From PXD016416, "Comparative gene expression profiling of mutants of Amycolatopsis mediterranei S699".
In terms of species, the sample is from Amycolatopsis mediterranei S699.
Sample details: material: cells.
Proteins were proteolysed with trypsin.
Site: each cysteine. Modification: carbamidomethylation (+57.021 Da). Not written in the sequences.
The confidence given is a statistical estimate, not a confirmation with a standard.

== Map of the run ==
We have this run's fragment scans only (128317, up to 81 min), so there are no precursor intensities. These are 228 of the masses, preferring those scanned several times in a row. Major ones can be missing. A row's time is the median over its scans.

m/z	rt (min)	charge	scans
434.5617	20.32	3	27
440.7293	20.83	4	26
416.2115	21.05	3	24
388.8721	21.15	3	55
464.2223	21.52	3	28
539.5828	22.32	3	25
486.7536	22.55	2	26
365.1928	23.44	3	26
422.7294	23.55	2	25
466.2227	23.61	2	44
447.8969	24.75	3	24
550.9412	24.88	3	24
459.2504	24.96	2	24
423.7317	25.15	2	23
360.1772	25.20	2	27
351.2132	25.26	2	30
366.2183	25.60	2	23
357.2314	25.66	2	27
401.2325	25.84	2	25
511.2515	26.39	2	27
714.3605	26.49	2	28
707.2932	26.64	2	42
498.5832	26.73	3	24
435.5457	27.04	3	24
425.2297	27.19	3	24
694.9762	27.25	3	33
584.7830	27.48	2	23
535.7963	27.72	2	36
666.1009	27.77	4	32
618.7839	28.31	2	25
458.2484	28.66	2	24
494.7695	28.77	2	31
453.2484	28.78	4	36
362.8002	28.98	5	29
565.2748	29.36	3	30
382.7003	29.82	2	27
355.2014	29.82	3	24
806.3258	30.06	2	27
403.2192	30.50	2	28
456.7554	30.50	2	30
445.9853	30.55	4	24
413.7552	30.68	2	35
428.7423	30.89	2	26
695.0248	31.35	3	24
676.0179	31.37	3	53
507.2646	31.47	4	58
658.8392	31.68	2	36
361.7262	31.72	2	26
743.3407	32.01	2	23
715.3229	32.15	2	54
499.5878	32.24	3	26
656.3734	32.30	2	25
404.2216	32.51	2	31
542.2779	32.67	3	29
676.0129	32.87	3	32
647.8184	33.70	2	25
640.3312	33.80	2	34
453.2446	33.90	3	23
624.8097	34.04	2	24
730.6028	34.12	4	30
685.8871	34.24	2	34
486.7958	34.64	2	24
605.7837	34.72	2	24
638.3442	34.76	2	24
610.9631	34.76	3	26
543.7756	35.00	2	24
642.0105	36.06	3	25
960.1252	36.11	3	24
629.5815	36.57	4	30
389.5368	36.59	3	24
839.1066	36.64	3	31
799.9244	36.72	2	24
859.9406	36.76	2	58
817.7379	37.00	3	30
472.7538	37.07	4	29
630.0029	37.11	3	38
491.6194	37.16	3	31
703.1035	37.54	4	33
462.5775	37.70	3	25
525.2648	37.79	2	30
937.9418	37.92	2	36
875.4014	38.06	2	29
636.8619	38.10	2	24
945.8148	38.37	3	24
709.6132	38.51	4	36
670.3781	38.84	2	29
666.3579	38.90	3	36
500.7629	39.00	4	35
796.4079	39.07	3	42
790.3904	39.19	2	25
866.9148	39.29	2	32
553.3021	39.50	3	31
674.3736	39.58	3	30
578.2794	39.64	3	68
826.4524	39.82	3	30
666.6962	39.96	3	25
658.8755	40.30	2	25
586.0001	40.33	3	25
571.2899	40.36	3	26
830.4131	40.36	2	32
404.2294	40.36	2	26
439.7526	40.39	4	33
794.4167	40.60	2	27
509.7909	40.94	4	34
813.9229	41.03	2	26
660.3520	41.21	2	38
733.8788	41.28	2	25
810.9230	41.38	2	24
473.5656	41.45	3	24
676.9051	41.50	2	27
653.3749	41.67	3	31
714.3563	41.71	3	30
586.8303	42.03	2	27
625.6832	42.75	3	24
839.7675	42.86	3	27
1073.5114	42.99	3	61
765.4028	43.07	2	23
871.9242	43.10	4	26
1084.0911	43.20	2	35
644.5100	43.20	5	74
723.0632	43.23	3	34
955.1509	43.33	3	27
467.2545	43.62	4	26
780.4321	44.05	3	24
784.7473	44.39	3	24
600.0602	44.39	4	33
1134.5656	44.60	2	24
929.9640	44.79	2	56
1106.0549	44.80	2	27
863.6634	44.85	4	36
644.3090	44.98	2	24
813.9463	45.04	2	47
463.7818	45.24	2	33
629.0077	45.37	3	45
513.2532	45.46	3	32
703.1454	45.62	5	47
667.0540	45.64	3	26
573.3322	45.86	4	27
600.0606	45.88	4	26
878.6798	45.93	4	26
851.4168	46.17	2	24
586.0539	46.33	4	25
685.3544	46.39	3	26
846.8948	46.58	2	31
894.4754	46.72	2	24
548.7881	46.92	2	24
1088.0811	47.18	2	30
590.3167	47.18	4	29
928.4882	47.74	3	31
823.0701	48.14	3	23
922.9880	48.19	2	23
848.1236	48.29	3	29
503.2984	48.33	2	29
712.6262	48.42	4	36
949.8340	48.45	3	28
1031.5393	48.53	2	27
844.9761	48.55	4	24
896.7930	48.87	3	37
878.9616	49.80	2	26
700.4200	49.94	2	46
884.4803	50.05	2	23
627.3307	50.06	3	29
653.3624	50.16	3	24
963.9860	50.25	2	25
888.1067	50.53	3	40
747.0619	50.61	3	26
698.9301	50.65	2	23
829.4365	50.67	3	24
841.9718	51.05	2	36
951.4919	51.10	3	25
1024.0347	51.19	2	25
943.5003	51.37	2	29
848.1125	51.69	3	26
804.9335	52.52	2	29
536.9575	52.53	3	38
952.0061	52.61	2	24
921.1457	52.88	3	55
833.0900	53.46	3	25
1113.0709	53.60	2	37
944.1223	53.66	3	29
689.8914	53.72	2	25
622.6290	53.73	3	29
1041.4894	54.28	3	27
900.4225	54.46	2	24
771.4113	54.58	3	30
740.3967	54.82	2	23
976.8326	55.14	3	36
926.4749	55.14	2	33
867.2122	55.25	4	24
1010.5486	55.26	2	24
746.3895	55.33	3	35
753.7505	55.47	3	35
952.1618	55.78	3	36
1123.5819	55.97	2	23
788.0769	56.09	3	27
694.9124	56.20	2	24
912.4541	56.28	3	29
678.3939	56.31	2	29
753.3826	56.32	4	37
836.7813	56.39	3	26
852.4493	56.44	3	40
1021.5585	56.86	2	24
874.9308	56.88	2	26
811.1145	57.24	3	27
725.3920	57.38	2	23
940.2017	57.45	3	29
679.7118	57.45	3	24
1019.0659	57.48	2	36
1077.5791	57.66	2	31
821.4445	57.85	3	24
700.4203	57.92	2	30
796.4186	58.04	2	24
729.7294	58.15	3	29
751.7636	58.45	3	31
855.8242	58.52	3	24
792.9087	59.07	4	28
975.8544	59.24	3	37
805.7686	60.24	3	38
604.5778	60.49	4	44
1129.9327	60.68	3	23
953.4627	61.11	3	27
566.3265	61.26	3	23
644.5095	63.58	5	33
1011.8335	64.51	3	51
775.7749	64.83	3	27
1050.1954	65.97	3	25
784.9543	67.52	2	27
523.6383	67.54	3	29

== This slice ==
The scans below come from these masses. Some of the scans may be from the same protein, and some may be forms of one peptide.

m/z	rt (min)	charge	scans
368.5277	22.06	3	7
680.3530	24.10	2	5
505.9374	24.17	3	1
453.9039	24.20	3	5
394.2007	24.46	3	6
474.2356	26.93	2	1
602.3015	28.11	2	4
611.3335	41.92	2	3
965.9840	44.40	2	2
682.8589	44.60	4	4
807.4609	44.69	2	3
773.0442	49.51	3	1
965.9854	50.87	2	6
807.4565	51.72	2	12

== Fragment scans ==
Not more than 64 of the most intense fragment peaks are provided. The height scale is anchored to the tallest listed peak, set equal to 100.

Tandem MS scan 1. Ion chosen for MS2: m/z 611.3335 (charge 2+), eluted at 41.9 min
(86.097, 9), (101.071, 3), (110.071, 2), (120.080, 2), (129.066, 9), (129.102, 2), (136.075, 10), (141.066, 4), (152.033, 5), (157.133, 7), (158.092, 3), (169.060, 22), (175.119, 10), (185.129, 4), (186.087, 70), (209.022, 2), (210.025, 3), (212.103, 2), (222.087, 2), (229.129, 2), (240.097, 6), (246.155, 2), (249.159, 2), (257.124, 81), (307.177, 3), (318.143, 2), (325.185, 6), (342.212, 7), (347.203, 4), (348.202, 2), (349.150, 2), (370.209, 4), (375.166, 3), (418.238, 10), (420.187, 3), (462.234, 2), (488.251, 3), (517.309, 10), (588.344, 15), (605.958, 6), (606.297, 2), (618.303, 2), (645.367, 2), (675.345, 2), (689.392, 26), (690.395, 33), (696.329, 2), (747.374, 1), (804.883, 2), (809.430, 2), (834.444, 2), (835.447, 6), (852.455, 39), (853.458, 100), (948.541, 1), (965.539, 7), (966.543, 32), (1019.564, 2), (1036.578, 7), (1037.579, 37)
What each peak is: 86.097 immonium L/I, 101.071 immonium Q, 136.075 immonium Y, 157.133 internal AI-CO, 158.092 a2, 169.060 b2-NH3, 175.119 y1, 185.129 internal AI, 186.087 b2, 229.129 a3, 240.097 b3-NH3, 246.155 y2, 257.124 b3, 342.212 a4, 347.203 y3, 370.209 b4, 418.238 y4, 517.309 y5, 588.344 y6, 689.392 y7, 834.444 y8-H2O, 852.455 y8, 965.539 y9, 1036.578 y10
Candidate sequences: {"GQAIYTAVATAR": "almost certain, 99%"}
From: Organic hydroperoxide resistance protein (RAM_45515, A0A9R0P714)

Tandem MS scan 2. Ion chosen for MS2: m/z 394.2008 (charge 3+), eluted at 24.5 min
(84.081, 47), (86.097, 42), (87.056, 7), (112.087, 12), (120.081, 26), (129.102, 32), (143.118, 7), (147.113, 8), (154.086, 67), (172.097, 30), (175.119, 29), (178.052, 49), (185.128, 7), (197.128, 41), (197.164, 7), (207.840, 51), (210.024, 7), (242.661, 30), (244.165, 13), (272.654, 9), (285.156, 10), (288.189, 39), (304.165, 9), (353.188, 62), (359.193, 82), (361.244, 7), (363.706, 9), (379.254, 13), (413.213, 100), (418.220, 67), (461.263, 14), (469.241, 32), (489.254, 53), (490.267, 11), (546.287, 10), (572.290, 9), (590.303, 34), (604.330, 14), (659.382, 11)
What each peak is: none made
Candidate sequences: unidentified

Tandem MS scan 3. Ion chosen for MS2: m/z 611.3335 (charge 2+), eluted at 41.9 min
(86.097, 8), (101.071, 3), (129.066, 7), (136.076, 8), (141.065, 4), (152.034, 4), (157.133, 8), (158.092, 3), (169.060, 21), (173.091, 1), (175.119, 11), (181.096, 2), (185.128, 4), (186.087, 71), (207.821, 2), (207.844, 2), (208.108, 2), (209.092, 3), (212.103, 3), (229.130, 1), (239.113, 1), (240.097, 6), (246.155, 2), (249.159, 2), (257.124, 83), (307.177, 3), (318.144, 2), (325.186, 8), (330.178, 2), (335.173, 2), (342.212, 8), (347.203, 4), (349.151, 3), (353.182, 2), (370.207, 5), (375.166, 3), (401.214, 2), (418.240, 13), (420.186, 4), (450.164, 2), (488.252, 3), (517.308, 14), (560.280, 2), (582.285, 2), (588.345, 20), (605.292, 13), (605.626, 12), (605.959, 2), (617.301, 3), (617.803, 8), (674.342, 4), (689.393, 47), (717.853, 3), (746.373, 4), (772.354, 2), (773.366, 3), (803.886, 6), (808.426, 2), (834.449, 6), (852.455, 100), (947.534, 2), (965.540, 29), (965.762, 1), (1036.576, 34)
The same precursor as scan 1 and at about the same time. The peaks in common include that scan's y3, y4, y5, y6, y7, y8, y9 and y10.
What each peak is: 86.097 immonium L/I, 101.071 immonium Q, 136.076 immonium Y, 157.133 internal AI-CO, 158.092 a2, 169.060 b2-NH3, 173.091 internal TA, 175.119 y1, 185.128 internal AI, 186.087 b2, 229.130 a3, 239.113 b3-H2O, 240.097 b3-NH3, 246.155 y2, 257.124 b3, 330.178 y3-NH3, 342.212 a4, 347.203 y3, 353.182 b4-NH3, 370.207 b4, 401.214 y4-NH3, 418.240 y4, 517.308 y5, 588.345 y6, 689.393 y7, 834.449 y8-H2O, 852.455 y8, 947.534 y9-H2O, 965.540 y9, 1036.576 y10
Candidate sequences: {"GQAIYTAVATAR": "almost certain, 99%"}
From: Organic hydroperoxide resistance protein (RAM_45515, A0A9R0P714)

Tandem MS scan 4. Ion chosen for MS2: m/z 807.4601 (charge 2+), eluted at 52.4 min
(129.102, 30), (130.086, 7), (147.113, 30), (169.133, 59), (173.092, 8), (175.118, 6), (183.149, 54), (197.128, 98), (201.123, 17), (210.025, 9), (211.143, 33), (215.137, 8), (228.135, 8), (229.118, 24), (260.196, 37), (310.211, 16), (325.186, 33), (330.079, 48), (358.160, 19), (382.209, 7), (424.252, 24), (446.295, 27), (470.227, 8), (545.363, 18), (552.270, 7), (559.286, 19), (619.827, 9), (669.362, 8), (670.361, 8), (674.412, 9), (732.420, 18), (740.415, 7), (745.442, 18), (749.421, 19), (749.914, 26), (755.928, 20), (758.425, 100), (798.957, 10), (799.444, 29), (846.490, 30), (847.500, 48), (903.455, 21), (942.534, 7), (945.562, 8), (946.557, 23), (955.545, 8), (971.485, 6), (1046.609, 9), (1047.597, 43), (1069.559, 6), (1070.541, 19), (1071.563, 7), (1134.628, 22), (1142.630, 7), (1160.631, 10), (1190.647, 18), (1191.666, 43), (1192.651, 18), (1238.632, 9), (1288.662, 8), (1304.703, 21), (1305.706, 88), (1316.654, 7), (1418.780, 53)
What each peak is: 129.102 y1-H2O, 130.086 y1-NH3, 147.113 y1, 169.133 a2, 197.128 b2, 260.196 y2, 310.211 b3, 325.186 internal PLN, 382.209 internal PLNG, 424.252 b4, 446.295 y4, 545.363 y5, 669.362 b7, 674.412 y6, 745.442 y7, 749.421 y15-NH3++, 798.957 p-NH3++, 846.490 y8, 945.562 y9, 1046.609 y10, 1069.559 b11, 1190.647 y12, 1238.632 b13-NH3, 1304.703 y13
Candidate sequences: {"VPLNGSTVTAEVSVLK": "almost certain, 99%"}
From: Organic hydroperoxide resistance protein (RAM_45515, A0A9R0P714)

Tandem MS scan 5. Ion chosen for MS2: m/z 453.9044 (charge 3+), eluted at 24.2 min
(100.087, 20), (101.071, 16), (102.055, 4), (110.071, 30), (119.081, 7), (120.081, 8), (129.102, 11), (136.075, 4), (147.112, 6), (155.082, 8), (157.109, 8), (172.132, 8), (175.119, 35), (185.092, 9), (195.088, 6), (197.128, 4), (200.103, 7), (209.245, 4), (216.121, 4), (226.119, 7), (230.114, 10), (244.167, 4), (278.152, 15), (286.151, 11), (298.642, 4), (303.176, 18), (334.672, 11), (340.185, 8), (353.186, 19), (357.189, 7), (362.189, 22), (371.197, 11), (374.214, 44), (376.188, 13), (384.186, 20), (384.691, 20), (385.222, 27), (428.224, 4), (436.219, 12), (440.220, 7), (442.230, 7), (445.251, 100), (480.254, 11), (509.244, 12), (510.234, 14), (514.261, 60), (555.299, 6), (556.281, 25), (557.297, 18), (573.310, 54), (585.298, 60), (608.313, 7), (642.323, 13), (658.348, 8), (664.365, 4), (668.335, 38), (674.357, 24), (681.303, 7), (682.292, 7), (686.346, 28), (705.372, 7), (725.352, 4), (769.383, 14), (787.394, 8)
What each peak is: 101.071 immonium Q, 102.055 immonium E, 157.109 y1-H2O, 175.119 y1, 200.103 internal QA, 230.114 internal TQ, 286.151 y2-NH3, 303.176 y2, 334.672 b6-H2O++, 357.189 y3-NH3, 374.214 y3, 385.222 b3, 428.224 y4-NH3, 445.251 y4, 514.261 b4, 556.281 y5-NH3, 573.310 y5, 585.298 b5, 658.348 a6, 668.335 b6-H2O, 674.357 y6, 686.346 b6, 769.383 b7-H2O, 787.394 b7
Candidate sequences: {"RLDEATTQAAQR": "almost certain, 99%"}
From: Cell division protein DivIVA (RAM_41685, A0A9R0P5S6)

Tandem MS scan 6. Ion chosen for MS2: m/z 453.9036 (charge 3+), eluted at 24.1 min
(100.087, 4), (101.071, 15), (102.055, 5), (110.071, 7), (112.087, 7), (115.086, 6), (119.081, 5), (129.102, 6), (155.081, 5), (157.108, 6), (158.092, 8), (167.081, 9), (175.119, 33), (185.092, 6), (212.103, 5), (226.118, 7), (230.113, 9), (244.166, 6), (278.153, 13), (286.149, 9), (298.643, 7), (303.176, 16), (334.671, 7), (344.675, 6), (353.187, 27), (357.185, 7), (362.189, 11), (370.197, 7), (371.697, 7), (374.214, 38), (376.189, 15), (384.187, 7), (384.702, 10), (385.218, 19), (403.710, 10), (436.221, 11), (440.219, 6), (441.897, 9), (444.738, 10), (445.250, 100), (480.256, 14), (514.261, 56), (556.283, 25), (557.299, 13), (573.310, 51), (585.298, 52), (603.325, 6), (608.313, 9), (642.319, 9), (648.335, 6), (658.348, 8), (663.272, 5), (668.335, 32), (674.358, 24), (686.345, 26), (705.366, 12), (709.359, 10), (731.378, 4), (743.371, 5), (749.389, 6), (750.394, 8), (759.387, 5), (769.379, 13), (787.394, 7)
The same precursor as scan 5 and at about the same time. Shared peaks include scan 5's b6, b7, y1, y2, y3, y4, y5 and y6.
What each peak is: 101.071 immonium Q, 102.055 immonium E, 112.087 immonium R-NH3, 157.108 y1-H2O, 158.092 y1-NH3, 175.119 y1, 212.103 internal TQ-H2O, 230.113 internal TQ, 286.149 y2-NH3, 303.176 y2, 334.671 b6-H2O++, 357.185 y3-NH3, 374.214 y3, 385.218 b3, 445.250 y4, 514.261 b4, 556.283 y5-NH3, 557.299 a5, 573.310 y5, 585.298 b5, 658.348 a6, 668.335 b6-H2O, 674.358 y6, 686.345 b6, 769.379 b7-H2O, 787.394 b7
Candidate sequences: {"RLDEATTQAAQR": "almost certain, 99%"}
From: Cell division protein DivIVA (RAM_41685, A0A9R0P5S6)

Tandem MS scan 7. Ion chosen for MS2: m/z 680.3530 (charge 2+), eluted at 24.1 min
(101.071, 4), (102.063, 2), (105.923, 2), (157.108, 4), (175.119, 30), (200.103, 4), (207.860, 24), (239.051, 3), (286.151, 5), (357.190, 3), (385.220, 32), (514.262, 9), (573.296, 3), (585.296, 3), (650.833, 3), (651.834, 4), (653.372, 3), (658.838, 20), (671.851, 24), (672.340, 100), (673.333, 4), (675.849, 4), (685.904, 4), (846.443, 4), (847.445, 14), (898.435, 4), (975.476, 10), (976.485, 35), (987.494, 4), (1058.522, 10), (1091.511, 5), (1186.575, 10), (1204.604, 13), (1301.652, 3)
Same neutral mass as scan 5, in a different charge state and at about the same time. The peaks in common include scan 5's b3, b4, b5 and y1.
What each peak is: 101.071 immonium Q, 157.108 y1-H2O, 175.119 y1, 286.151 y2-NH3, 357.190 y3-NH3, 385.220 b3, 514.262 b4, 585.296 b5, 846.443 y8, 898.435 b8-NH3, 975.476 y9, 1186.575 y11-NH3
Candidate sequences: {"RLDEATTQAAQR": "highly likely, 90%"}
From: Cell division protein DivIVA (RAM_41685, A0A9R0P5S6)

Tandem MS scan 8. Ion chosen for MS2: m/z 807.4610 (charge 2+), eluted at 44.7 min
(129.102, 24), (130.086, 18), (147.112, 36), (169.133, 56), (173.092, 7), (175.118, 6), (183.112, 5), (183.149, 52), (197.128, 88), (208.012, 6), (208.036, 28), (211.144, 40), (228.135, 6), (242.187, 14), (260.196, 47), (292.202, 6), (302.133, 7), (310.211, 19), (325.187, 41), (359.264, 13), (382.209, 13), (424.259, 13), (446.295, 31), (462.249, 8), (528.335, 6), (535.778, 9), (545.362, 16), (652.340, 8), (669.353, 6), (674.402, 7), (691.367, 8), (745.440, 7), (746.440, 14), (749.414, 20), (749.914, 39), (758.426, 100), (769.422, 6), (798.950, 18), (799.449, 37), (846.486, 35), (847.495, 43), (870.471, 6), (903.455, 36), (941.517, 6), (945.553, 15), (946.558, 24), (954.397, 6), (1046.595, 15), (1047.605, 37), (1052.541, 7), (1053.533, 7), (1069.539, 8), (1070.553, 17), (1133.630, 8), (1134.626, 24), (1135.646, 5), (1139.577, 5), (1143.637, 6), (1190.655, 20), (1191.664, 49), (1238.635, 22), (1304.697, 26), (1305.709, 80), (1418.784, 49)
The same precursor as scan 4, but 8 min earlier. Recurring here: that scan's y5, y6, y7, y8, y9, y10, y12 and y13.
What each peak is: 129.102 y1-H2O, 130.086 y1-NH3, 147.112 y1, 169.133 a2, 197.128 b2, 242.187 y2-H2O, 260.196 y2, 292.202 b3-H2O, 302.133 internal TAE, 310.211 b3, 325.187 internal PLN, 359.264 y3, 382.209 internal PLNG, 424.259 b4, 446.295 y4, 528.335 y5-NH3, 545.362 y5, 669.353 b7, 674.402 y6, 745.440 y7, 749.414 y15-NH3++, 798.950 p-NH3++, 846.486 y8, 945.553 y9, 1046.595 y10, 1069.539 b11, 1133.630 y11, 1190.655 y12, 1238.635 b13-NH3, 1304.697 y13
Candidate sequences: {"VPLNGSTVTAEVSVLK": "almost certain, 99%"}
From: Organic hydroperoxide resistance protein (RAM_45515, A0A9R0P714)

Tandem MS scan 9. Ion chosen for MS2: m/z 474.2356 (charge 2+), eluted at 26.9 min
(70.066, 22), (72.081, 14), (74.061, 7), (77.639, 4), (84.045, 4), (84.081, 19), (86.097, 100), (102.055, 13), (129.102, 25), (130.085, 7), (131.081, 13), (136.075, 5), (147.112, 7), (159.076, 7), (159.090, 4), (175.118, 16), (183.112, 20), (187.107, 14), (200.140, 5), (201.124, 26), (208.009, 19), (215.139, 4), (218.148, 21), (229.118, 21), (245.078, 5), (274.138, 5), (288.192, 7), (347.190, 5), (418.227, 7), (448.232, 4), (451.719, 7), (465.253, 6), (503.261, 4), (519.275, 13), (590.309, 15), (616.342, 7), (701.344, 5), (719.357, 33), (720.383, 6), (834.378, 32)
What each peak is: 74.061 immonium T, 84.045 immonium E-H2O, 84.081 immonium K-NH3, 86.097 immonium L/I, 102.055 immonium E, 129.102 y1-H2O, 130.085 y1-NH3, 147.112 y1, 200.140 y2-H2O, 201.124 a2, 218.148 y2, 229.118 b2, 347.190 y3, 418.227 y4, 519.275 y5, 590.309 y6, 701.344 y7-H2O, 719.357 y7, 834.378 y8
Candidate sequences: {"LDEATAEAK": "highly likely, 90%"}
From: Cell division protein DivIVA (RAM_41685, A0A9R0P5S6)

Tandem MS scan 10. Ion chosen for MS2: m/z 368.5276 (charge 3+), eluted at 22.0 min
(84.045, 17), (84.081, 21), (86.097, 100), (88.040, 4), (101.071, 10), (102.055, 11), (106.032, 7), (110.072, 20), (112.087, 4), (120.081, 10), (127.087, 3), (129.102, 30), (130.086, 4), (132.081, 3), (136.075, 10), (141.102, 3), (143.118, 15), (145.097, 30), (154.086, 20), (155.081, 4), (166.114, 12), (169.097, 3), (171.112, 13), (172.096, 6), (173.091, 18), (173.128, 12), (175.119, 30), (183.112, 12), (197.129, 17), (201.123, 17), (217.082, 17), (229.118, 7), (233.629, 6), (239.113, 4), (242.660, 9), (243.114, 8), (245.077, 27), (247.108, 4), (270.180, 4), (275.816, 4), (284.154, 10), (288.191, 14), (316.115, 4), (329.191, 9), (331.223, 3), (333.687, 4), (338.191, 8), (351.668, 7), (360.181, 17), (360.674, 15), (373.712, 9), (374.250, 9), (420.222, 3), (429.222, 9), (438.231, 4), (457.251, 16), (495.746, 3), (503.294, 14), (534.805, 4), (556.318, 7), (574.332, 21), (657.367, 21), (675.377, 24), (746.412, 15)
Relative to scan 9, this peptide measures about 156.10 Da heavier. Recurring here: that scan's b2. Moved by the same mass: that scan's y2 to 374.250 (y3 here), y3 to 503.294 (y4 here), y4 to 574.332 (y5 here), y5 to 675.377 (y6 here), y6 to 746.412 (y7 here).
What each peak is: 84.045 immonium E-H2O, 84.081 immonium K-NH3, 86.097 immonium L/I, 88.040 immonium D, 102.055 immonium E, 112.087 immonium R-NH3, 175.119 y1, 201.123 a2, 229.118 b2, 316.115 internal DEA, 329.191 y6-H2O++, 338.191 y6++, 373.712 y7++, 374.250 y3, 429.222 y8-H2O++, 438.231 y8++, 495.746 y9++, 503.294 y4, 556.318 y5-H2O, 574.332 y5, 657.367 y6-H2O, 675.377 y6, 746.412 y7
Candidate sequences: {"LDEATAEAKR": "almost certain, 99%"}
From: Cell division protein DivIVA (RAM_41685, A0A9R0P5S6)

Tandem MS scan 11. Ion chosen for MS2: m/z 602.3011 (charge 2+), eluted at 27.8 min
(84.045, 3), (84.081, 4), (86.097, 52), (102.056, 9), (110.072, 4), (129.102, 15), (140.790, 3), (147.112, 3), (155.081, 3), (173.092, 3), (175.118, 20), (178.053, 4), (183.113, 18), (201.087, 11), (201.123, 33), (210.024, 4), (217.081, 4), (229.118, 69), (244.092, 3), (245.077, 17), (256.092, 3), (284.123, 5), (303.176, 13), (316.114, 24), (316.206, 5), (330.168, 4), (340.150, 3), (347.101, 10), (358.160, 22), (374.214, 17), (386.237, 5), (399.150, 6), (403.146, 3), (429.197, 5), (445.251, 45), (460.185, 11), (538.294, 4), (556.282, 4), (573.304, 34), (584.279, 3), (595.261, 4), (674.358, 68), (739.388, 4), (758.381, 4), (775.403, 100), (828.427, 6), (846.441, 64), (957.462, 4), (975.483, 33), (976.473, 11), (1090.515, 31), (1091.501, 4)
Compared with scan 6, the neutral mass is about 156.10 Da lighter. Shared peaks include scan 6's y1, y2, y3, y4, y5 and y6. Shifted by that mass: that scan's b3 to 229.118 (b2 here), b4 to 358.160 (b3 here), b5 to 429.197 (b4 here).
What each peak is: 84.045 immonium E-H2O, 86.097 immonium L/I, 102.056 immonium E, 155.081 internal AT-H2O, 173.092 internal AT, 175.118 y1, 201.087 internal EA, 201.123 a2, 217.081 internal DE-CO, 229.118 b2, 245.077 internal DE, 303.176 y2, 316.114 internal DEA, 330.168 a3, 340.150 b3-H2O, 358.160 b3, 374.214 y3, 429.197 b4, 445.251 y4, 556.282 y5-NH3, 573.304 y5, 674.358 y6, 758.381 y7-NH3, 775.403 y7, 828.427 y8-H2O, 846.441 y8, 975.483 y9, 1090.515 y10
Candidate sequences: {"LDEATTQAAQR": "almost certain, 99%"}
From: Cell division protein DivIVA (RAM_41685, A0A9R0P5S6)

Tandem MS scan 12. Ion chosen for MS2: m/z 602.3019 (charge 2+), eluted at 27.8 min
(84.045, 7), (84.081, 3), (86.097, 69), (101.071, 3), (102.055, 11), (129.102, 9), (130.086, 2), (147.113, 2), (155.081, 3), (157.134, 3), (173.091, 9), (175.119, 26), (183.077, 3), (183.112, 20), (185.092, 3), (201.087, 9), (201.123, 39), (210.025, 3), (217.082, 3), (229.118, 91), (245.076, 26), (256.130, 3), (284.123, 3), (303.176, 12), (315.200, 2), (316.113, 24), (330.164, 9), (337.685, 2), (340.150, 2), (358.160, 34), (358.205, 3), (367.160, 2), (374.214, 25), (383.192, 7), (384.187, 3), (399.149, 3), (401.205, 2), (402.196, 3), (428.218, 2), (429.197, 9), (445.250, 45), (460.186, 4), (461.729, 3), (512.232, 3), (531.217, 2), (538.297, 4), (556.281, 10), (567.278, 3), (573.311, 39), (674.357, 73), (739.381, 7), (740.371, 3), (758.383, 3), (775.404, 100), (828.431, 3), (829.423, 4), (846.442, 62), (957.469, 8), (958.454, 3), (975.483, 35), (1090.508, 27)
The same precursor as scan 11 and at about the same time. Shared peaks include that scan's y3, y4, y5, y6, y7, y8, y9 and y10.
What each peak is: 84.045 immonium E-H2O, 86.097 immonium L/I, 101.071 immonium Q, 102.055 immonium E, 155.081 internal AT-H2O, 173.091 internal AT, 175.119 y1, 183.077 internal EA-H2O, 201.087 internal EA, 201.123 a2, 217.082 internal DE-CO, 229.118 b2, 245.076 internal DE, 303.176 y2, 316.113 internal DEA, 330.164 a3, 337.685 y6++, 340.150 b3-H2O, 358.160 b3, 374.214 y3, 401.205 a4, 402.196 internal ATTQ, 429.197 b4, 445.250 y4, 512.232 b5-H2O, 556.281 y5-NH3, 573.311 y5, 674.357 y6, 758.383 y7-NH3, 775.404 y7, 828.431 y8-H2O, 846.442 y8, 957.469 y9-H2O, 958.454 y9-NH3, 975.483 y9, 1090.508 y10
Candidate sequences: {"LDEATTQAAQR": "almost certain, 99%"}
From: Cell division protein DivIVA (RAM_41685, A0A9R0P5S6)

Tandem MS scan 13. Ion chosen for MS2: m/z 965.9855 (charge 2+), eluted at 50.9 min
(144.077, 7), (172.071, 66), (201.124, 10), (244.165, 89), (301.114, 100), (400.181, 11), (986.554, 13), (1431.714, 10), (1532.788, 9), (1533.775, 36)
What each peak is: 144.077 a2, 172.071 b2, 201.124 internal VT, 244.165 y2, 301.114 b3, 400.181 b4
Candidate sequences: {"NGEVTSSDGVIDESLAIPK": "about even, 60%"}
From: Organic hydroperoxide resistance protein (RAM_45515, A0A9R0P714), if the peptide is right

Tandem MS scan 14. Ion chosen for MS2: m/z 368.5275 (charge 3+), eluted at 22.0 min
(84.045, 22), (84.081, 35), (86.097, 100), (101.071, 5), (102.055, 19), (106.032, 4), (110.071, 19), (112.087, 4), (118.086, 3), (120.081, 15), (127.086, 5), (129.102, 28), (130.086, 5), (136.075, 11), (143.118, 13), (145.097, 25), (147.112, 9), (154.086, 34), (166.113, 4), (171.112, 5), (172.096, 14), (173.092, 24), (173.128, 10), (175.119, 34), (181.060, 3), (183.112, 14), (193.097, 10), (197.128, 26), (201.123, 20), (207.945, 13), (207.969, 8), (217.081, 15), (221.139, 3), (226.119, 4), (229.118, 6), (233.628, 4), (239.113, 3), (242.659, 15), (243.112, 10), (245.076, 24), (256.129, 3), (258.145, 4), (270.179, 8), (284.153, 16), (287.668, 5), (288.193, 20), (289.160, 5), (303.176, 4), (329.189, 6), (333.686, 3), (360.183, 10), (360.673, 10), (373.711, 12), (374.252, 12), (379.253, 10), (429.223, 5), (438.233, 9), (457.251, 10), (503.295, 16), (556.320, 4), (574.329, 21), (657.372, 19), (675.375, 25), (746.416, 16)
Same precursor as scan 10 and at about the same time. Recurring here: scan 10's y1, y3, y4, y5, y6, y7, y7++ and y8++.
What each peak is: 84.045 immonium E-H2O, 84.081 immonium K-NH3, 86.097 immonium L/I, 102.055 immonium E, 112.087 immonium R-NH3, 175.119 y1, 201.123 a2, 229.118 b2, 287.668 y5++, 329.189 y6-H2O++, 373.711 y7++, 374.252 y3, 429.223 y8-H2O++, 438.233 y8++, 503.295 y4, 556.320 y5-H2O, 574.329 y5, 657.372 y6-H2O, 675.375 y6, 746.416 y7
Candidate sequences: {"LDEATAEAKR": "almost certain, 99%"}
From: Cell division protein DivIVA (RAM_41685, A0A9R0P5S6)

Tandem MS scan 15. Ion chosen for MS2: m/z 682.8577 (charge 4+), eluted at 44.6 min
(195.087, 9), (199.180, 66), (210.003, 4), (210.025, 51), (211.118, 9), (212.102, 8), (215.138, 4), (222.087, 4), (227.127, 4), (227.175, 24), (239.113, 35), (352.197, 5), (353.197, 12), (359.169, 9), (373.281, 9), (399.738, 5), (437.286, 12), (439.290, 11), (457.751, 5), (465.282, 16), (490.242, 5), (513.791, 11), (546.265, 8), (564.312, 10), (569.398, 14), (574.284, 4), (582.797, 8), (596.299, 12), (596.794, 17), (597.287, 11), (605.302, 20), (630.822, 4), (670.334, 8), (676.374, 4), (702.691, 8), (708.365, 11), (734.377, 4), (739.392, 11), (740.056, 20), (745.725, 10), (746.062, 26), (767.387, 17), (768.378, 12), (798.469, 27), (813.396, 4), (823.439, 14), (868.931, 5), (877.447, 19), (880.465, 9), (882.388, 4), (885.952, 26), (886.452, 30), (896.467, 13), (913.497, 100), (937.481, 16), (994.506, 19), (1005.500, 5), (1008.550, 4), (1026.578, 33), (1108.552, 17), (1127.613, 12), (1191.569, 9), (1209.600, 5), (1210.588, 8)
What each peak is: none made
Candidate sequences: no reliable match

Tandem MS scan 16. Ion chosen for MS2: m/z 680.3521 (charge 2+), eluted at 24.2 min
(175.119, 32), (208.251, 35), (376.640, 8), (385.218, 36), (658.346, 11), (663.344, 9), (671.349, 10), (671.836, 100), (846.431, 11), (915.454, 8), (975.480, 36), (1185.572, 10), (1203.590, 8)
The same precursor as scan 7 and at about the same time. Shared peaks include that scan's b3, y1, y8 and y9.
What each peak is: 175.119 y1, 385.218 b3, 671.349 p-H2O++, 671.836 p-NH3++, 846.431 y8, 915.454 b8, 975.480 y9, 1185.572 b11, 1203.590 y11
Candidate sequences: {"RLDEATTQAAQR": "highly likely, 90%"}
From: Cell division protein DivIVA (RAM_41685, A0A9R0P5S6)

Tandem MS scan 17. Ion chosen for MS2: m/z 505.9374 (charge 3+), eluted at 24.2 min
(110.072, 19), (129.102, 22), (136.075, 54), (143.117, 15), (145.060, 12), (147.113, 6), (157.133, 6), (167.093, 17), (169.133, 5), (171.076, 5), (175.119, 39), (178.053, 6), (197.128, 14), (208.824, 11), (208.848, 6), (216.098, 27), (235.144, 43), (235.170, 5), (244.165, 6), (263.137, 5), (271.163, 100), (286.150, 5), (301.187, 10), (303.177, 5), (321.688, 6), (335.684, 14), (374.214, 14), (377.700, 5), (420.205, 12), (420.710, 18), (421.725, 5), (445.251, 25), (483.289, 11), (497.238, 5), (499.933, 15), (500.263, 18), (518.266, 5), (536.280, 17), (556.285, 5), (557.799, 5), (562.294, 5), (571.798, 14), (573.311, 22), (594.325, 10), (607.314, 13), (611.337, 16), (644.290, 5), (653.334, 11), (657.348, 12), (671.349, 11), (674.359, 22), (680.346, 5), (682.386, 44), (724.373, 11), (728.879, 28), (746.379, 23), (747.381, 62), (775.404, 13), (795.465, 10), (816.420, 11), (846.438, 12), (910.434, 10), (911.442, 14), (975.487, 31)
Relative to scan 7, the neutral mass is about 156.10 Da heavier. The peaks in common include scan 7's y1, y8 and y9.
What each peak is: 175.119 y1, 271.163 b4++, 286.150 y2-NH3, 303.177 y2, 335.684 b5++, 374.214 y3, 421.725 b7++, 445.251 y4, 499.933 p-H2O+++, 500.263 p-NH3+++, 536.280 b9++, 556.285 y5-NH3, 571.798 b10++, 573.311 y5, 607.314 b11++, 653.334 b5-NH3, 671.349 b12++, 674.359 y6, 680.346 y12++, 724.373 b6-NH3, 775.404 y7, 846.438 y8, 975.487 y9
Candidate sequences: {"RRLDEATTQAAQR": "almost certain, 99%"}
From: Cell division protein DivIVA (RAM_41685, A0A9R0P5S6)

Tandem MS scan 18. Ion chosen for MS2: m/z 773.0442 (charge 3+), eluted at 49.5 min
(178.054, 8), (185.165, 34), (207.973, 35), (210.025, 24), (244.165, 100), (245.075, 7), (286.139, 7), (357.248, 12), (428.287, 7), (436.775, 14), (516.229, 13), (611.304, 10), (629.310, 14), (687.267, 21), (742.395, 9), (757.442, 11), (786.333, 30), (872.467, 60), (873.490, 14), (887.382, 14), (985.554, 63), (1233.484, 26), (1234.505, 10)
What each peak is: 244.165 y2, 245.075 internal DE, 286.139 internal GEV, 357.248 y3, 428.287 y4, 687.267 b7, 757.442 y7, 786.333 b8, 872.467 y8, 887.382 b9, 985.554 y9, 1233.484 b13
Candidate sequences: {"GDGRN(+0.98)GEVTSSDGVIDESLAIPK": "more likely than not, 80%"}
From: Organic hydroperoxide resistance protein (RAM_45515, A0A9R0P714), if the peptide is right

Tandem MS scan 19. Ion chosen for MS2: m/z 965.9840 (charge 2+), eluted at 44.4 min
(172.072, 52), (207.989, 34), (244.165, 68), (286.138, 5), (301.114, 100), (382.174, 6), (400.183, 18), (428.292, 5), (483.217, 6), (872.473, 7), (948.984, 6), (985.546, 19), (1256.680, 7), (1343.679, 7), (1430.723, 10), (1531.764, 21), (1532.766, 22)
What each peak is: 172.072 b2, 244.165 y2, 286.138 internal GEV, 301.114 b3, 382.174 b4-H2O, 400.183 b4, 428.292 y4, 483.217 b5-H2O, 872.473 y8, 985.546 y9, 1256.680 y12, 1343.679 y13, 1430.723 y14, 1531.764 y15, 1532.766 y15 isotope
Candidate sequences: {"NGEVTSSDGVIDESLAIPK": "almost certain, 99%"}
From: Organic hydroperoxide resistance protein (RAM_45515, A0A9R0P714)

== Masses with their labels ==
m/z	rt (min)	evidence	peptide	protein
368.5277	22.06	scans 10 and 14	LDEATAEAKR	Cell division protein DivIVA (A0A9R0P5S6)
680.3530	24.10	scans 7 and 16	RLDEATTQAAQR	Cell division protein DivIVA (A0A9R0P5S6)
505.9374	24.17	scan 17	RRLDEATTQAAQR	Cell division protein DivIVA (A0A9R0P5S6)
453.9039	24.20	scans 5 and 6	RLDEATTQAAQR	Cell division protein DivIVA (A0A9R0P5S6)
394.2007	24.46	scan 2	no label	-
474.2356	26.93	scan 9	LDEATAEAK	Cell division protein DivIVA (A0A9R0P5S6)
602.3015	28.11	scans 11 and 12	LDEATTQAAQR	Cell division protein DivIVA (A0A9R0P5S6)
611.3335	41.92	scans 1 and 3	GQAIYTAVATAR	Organic hydroperoxide resistance protein (A0A9R0P714)
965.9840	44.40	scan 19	NGEVTSSDGVIDESLAIPK	Organic hydroperoxide resistance protein (A0A9R0P714)
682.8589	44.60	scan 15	no label	-
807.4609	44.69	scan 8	VPLNGSTVTAEVSVLK	Organic hydroperoxide resistance protein (A0A9R0P714)
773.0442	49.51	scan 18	GDGRN(+0.98)GEVTSSDGVIDESLAIPK (uncertain)	Organic hydroperoxide resistance protein (A0A9R0P714), if the peptide is right
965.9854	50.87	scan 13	NGEVTSSDGVIDESLAIPK (uncertain)	Organic hydroperoxide resistance protein (A0A9R0P714), if the peptide is right
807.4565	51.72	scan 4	VPLNGSTVTAEVSVLK	Organic hydroperoxide resistance protein (A0A9R0P714)

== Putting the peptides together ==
- Scans 1, 3, 4, 8 and 19: 3 peptides of Organic hydroperoxide resistance protein (RAM_45515, A0A9R0P714). These scans cover residues 2-13, 18-36 and 73-88 of its 140 residues. Scans 13 and 18 may belong here too.
- Scans 5, 6, 7, 9, 10, 11, 12, 14, 16 and 17: 5 peptides of Cell division protein DivIVA (RAM_41685, A0A9R0P5S6). These scans cover residues 236-257 of its 389 residues.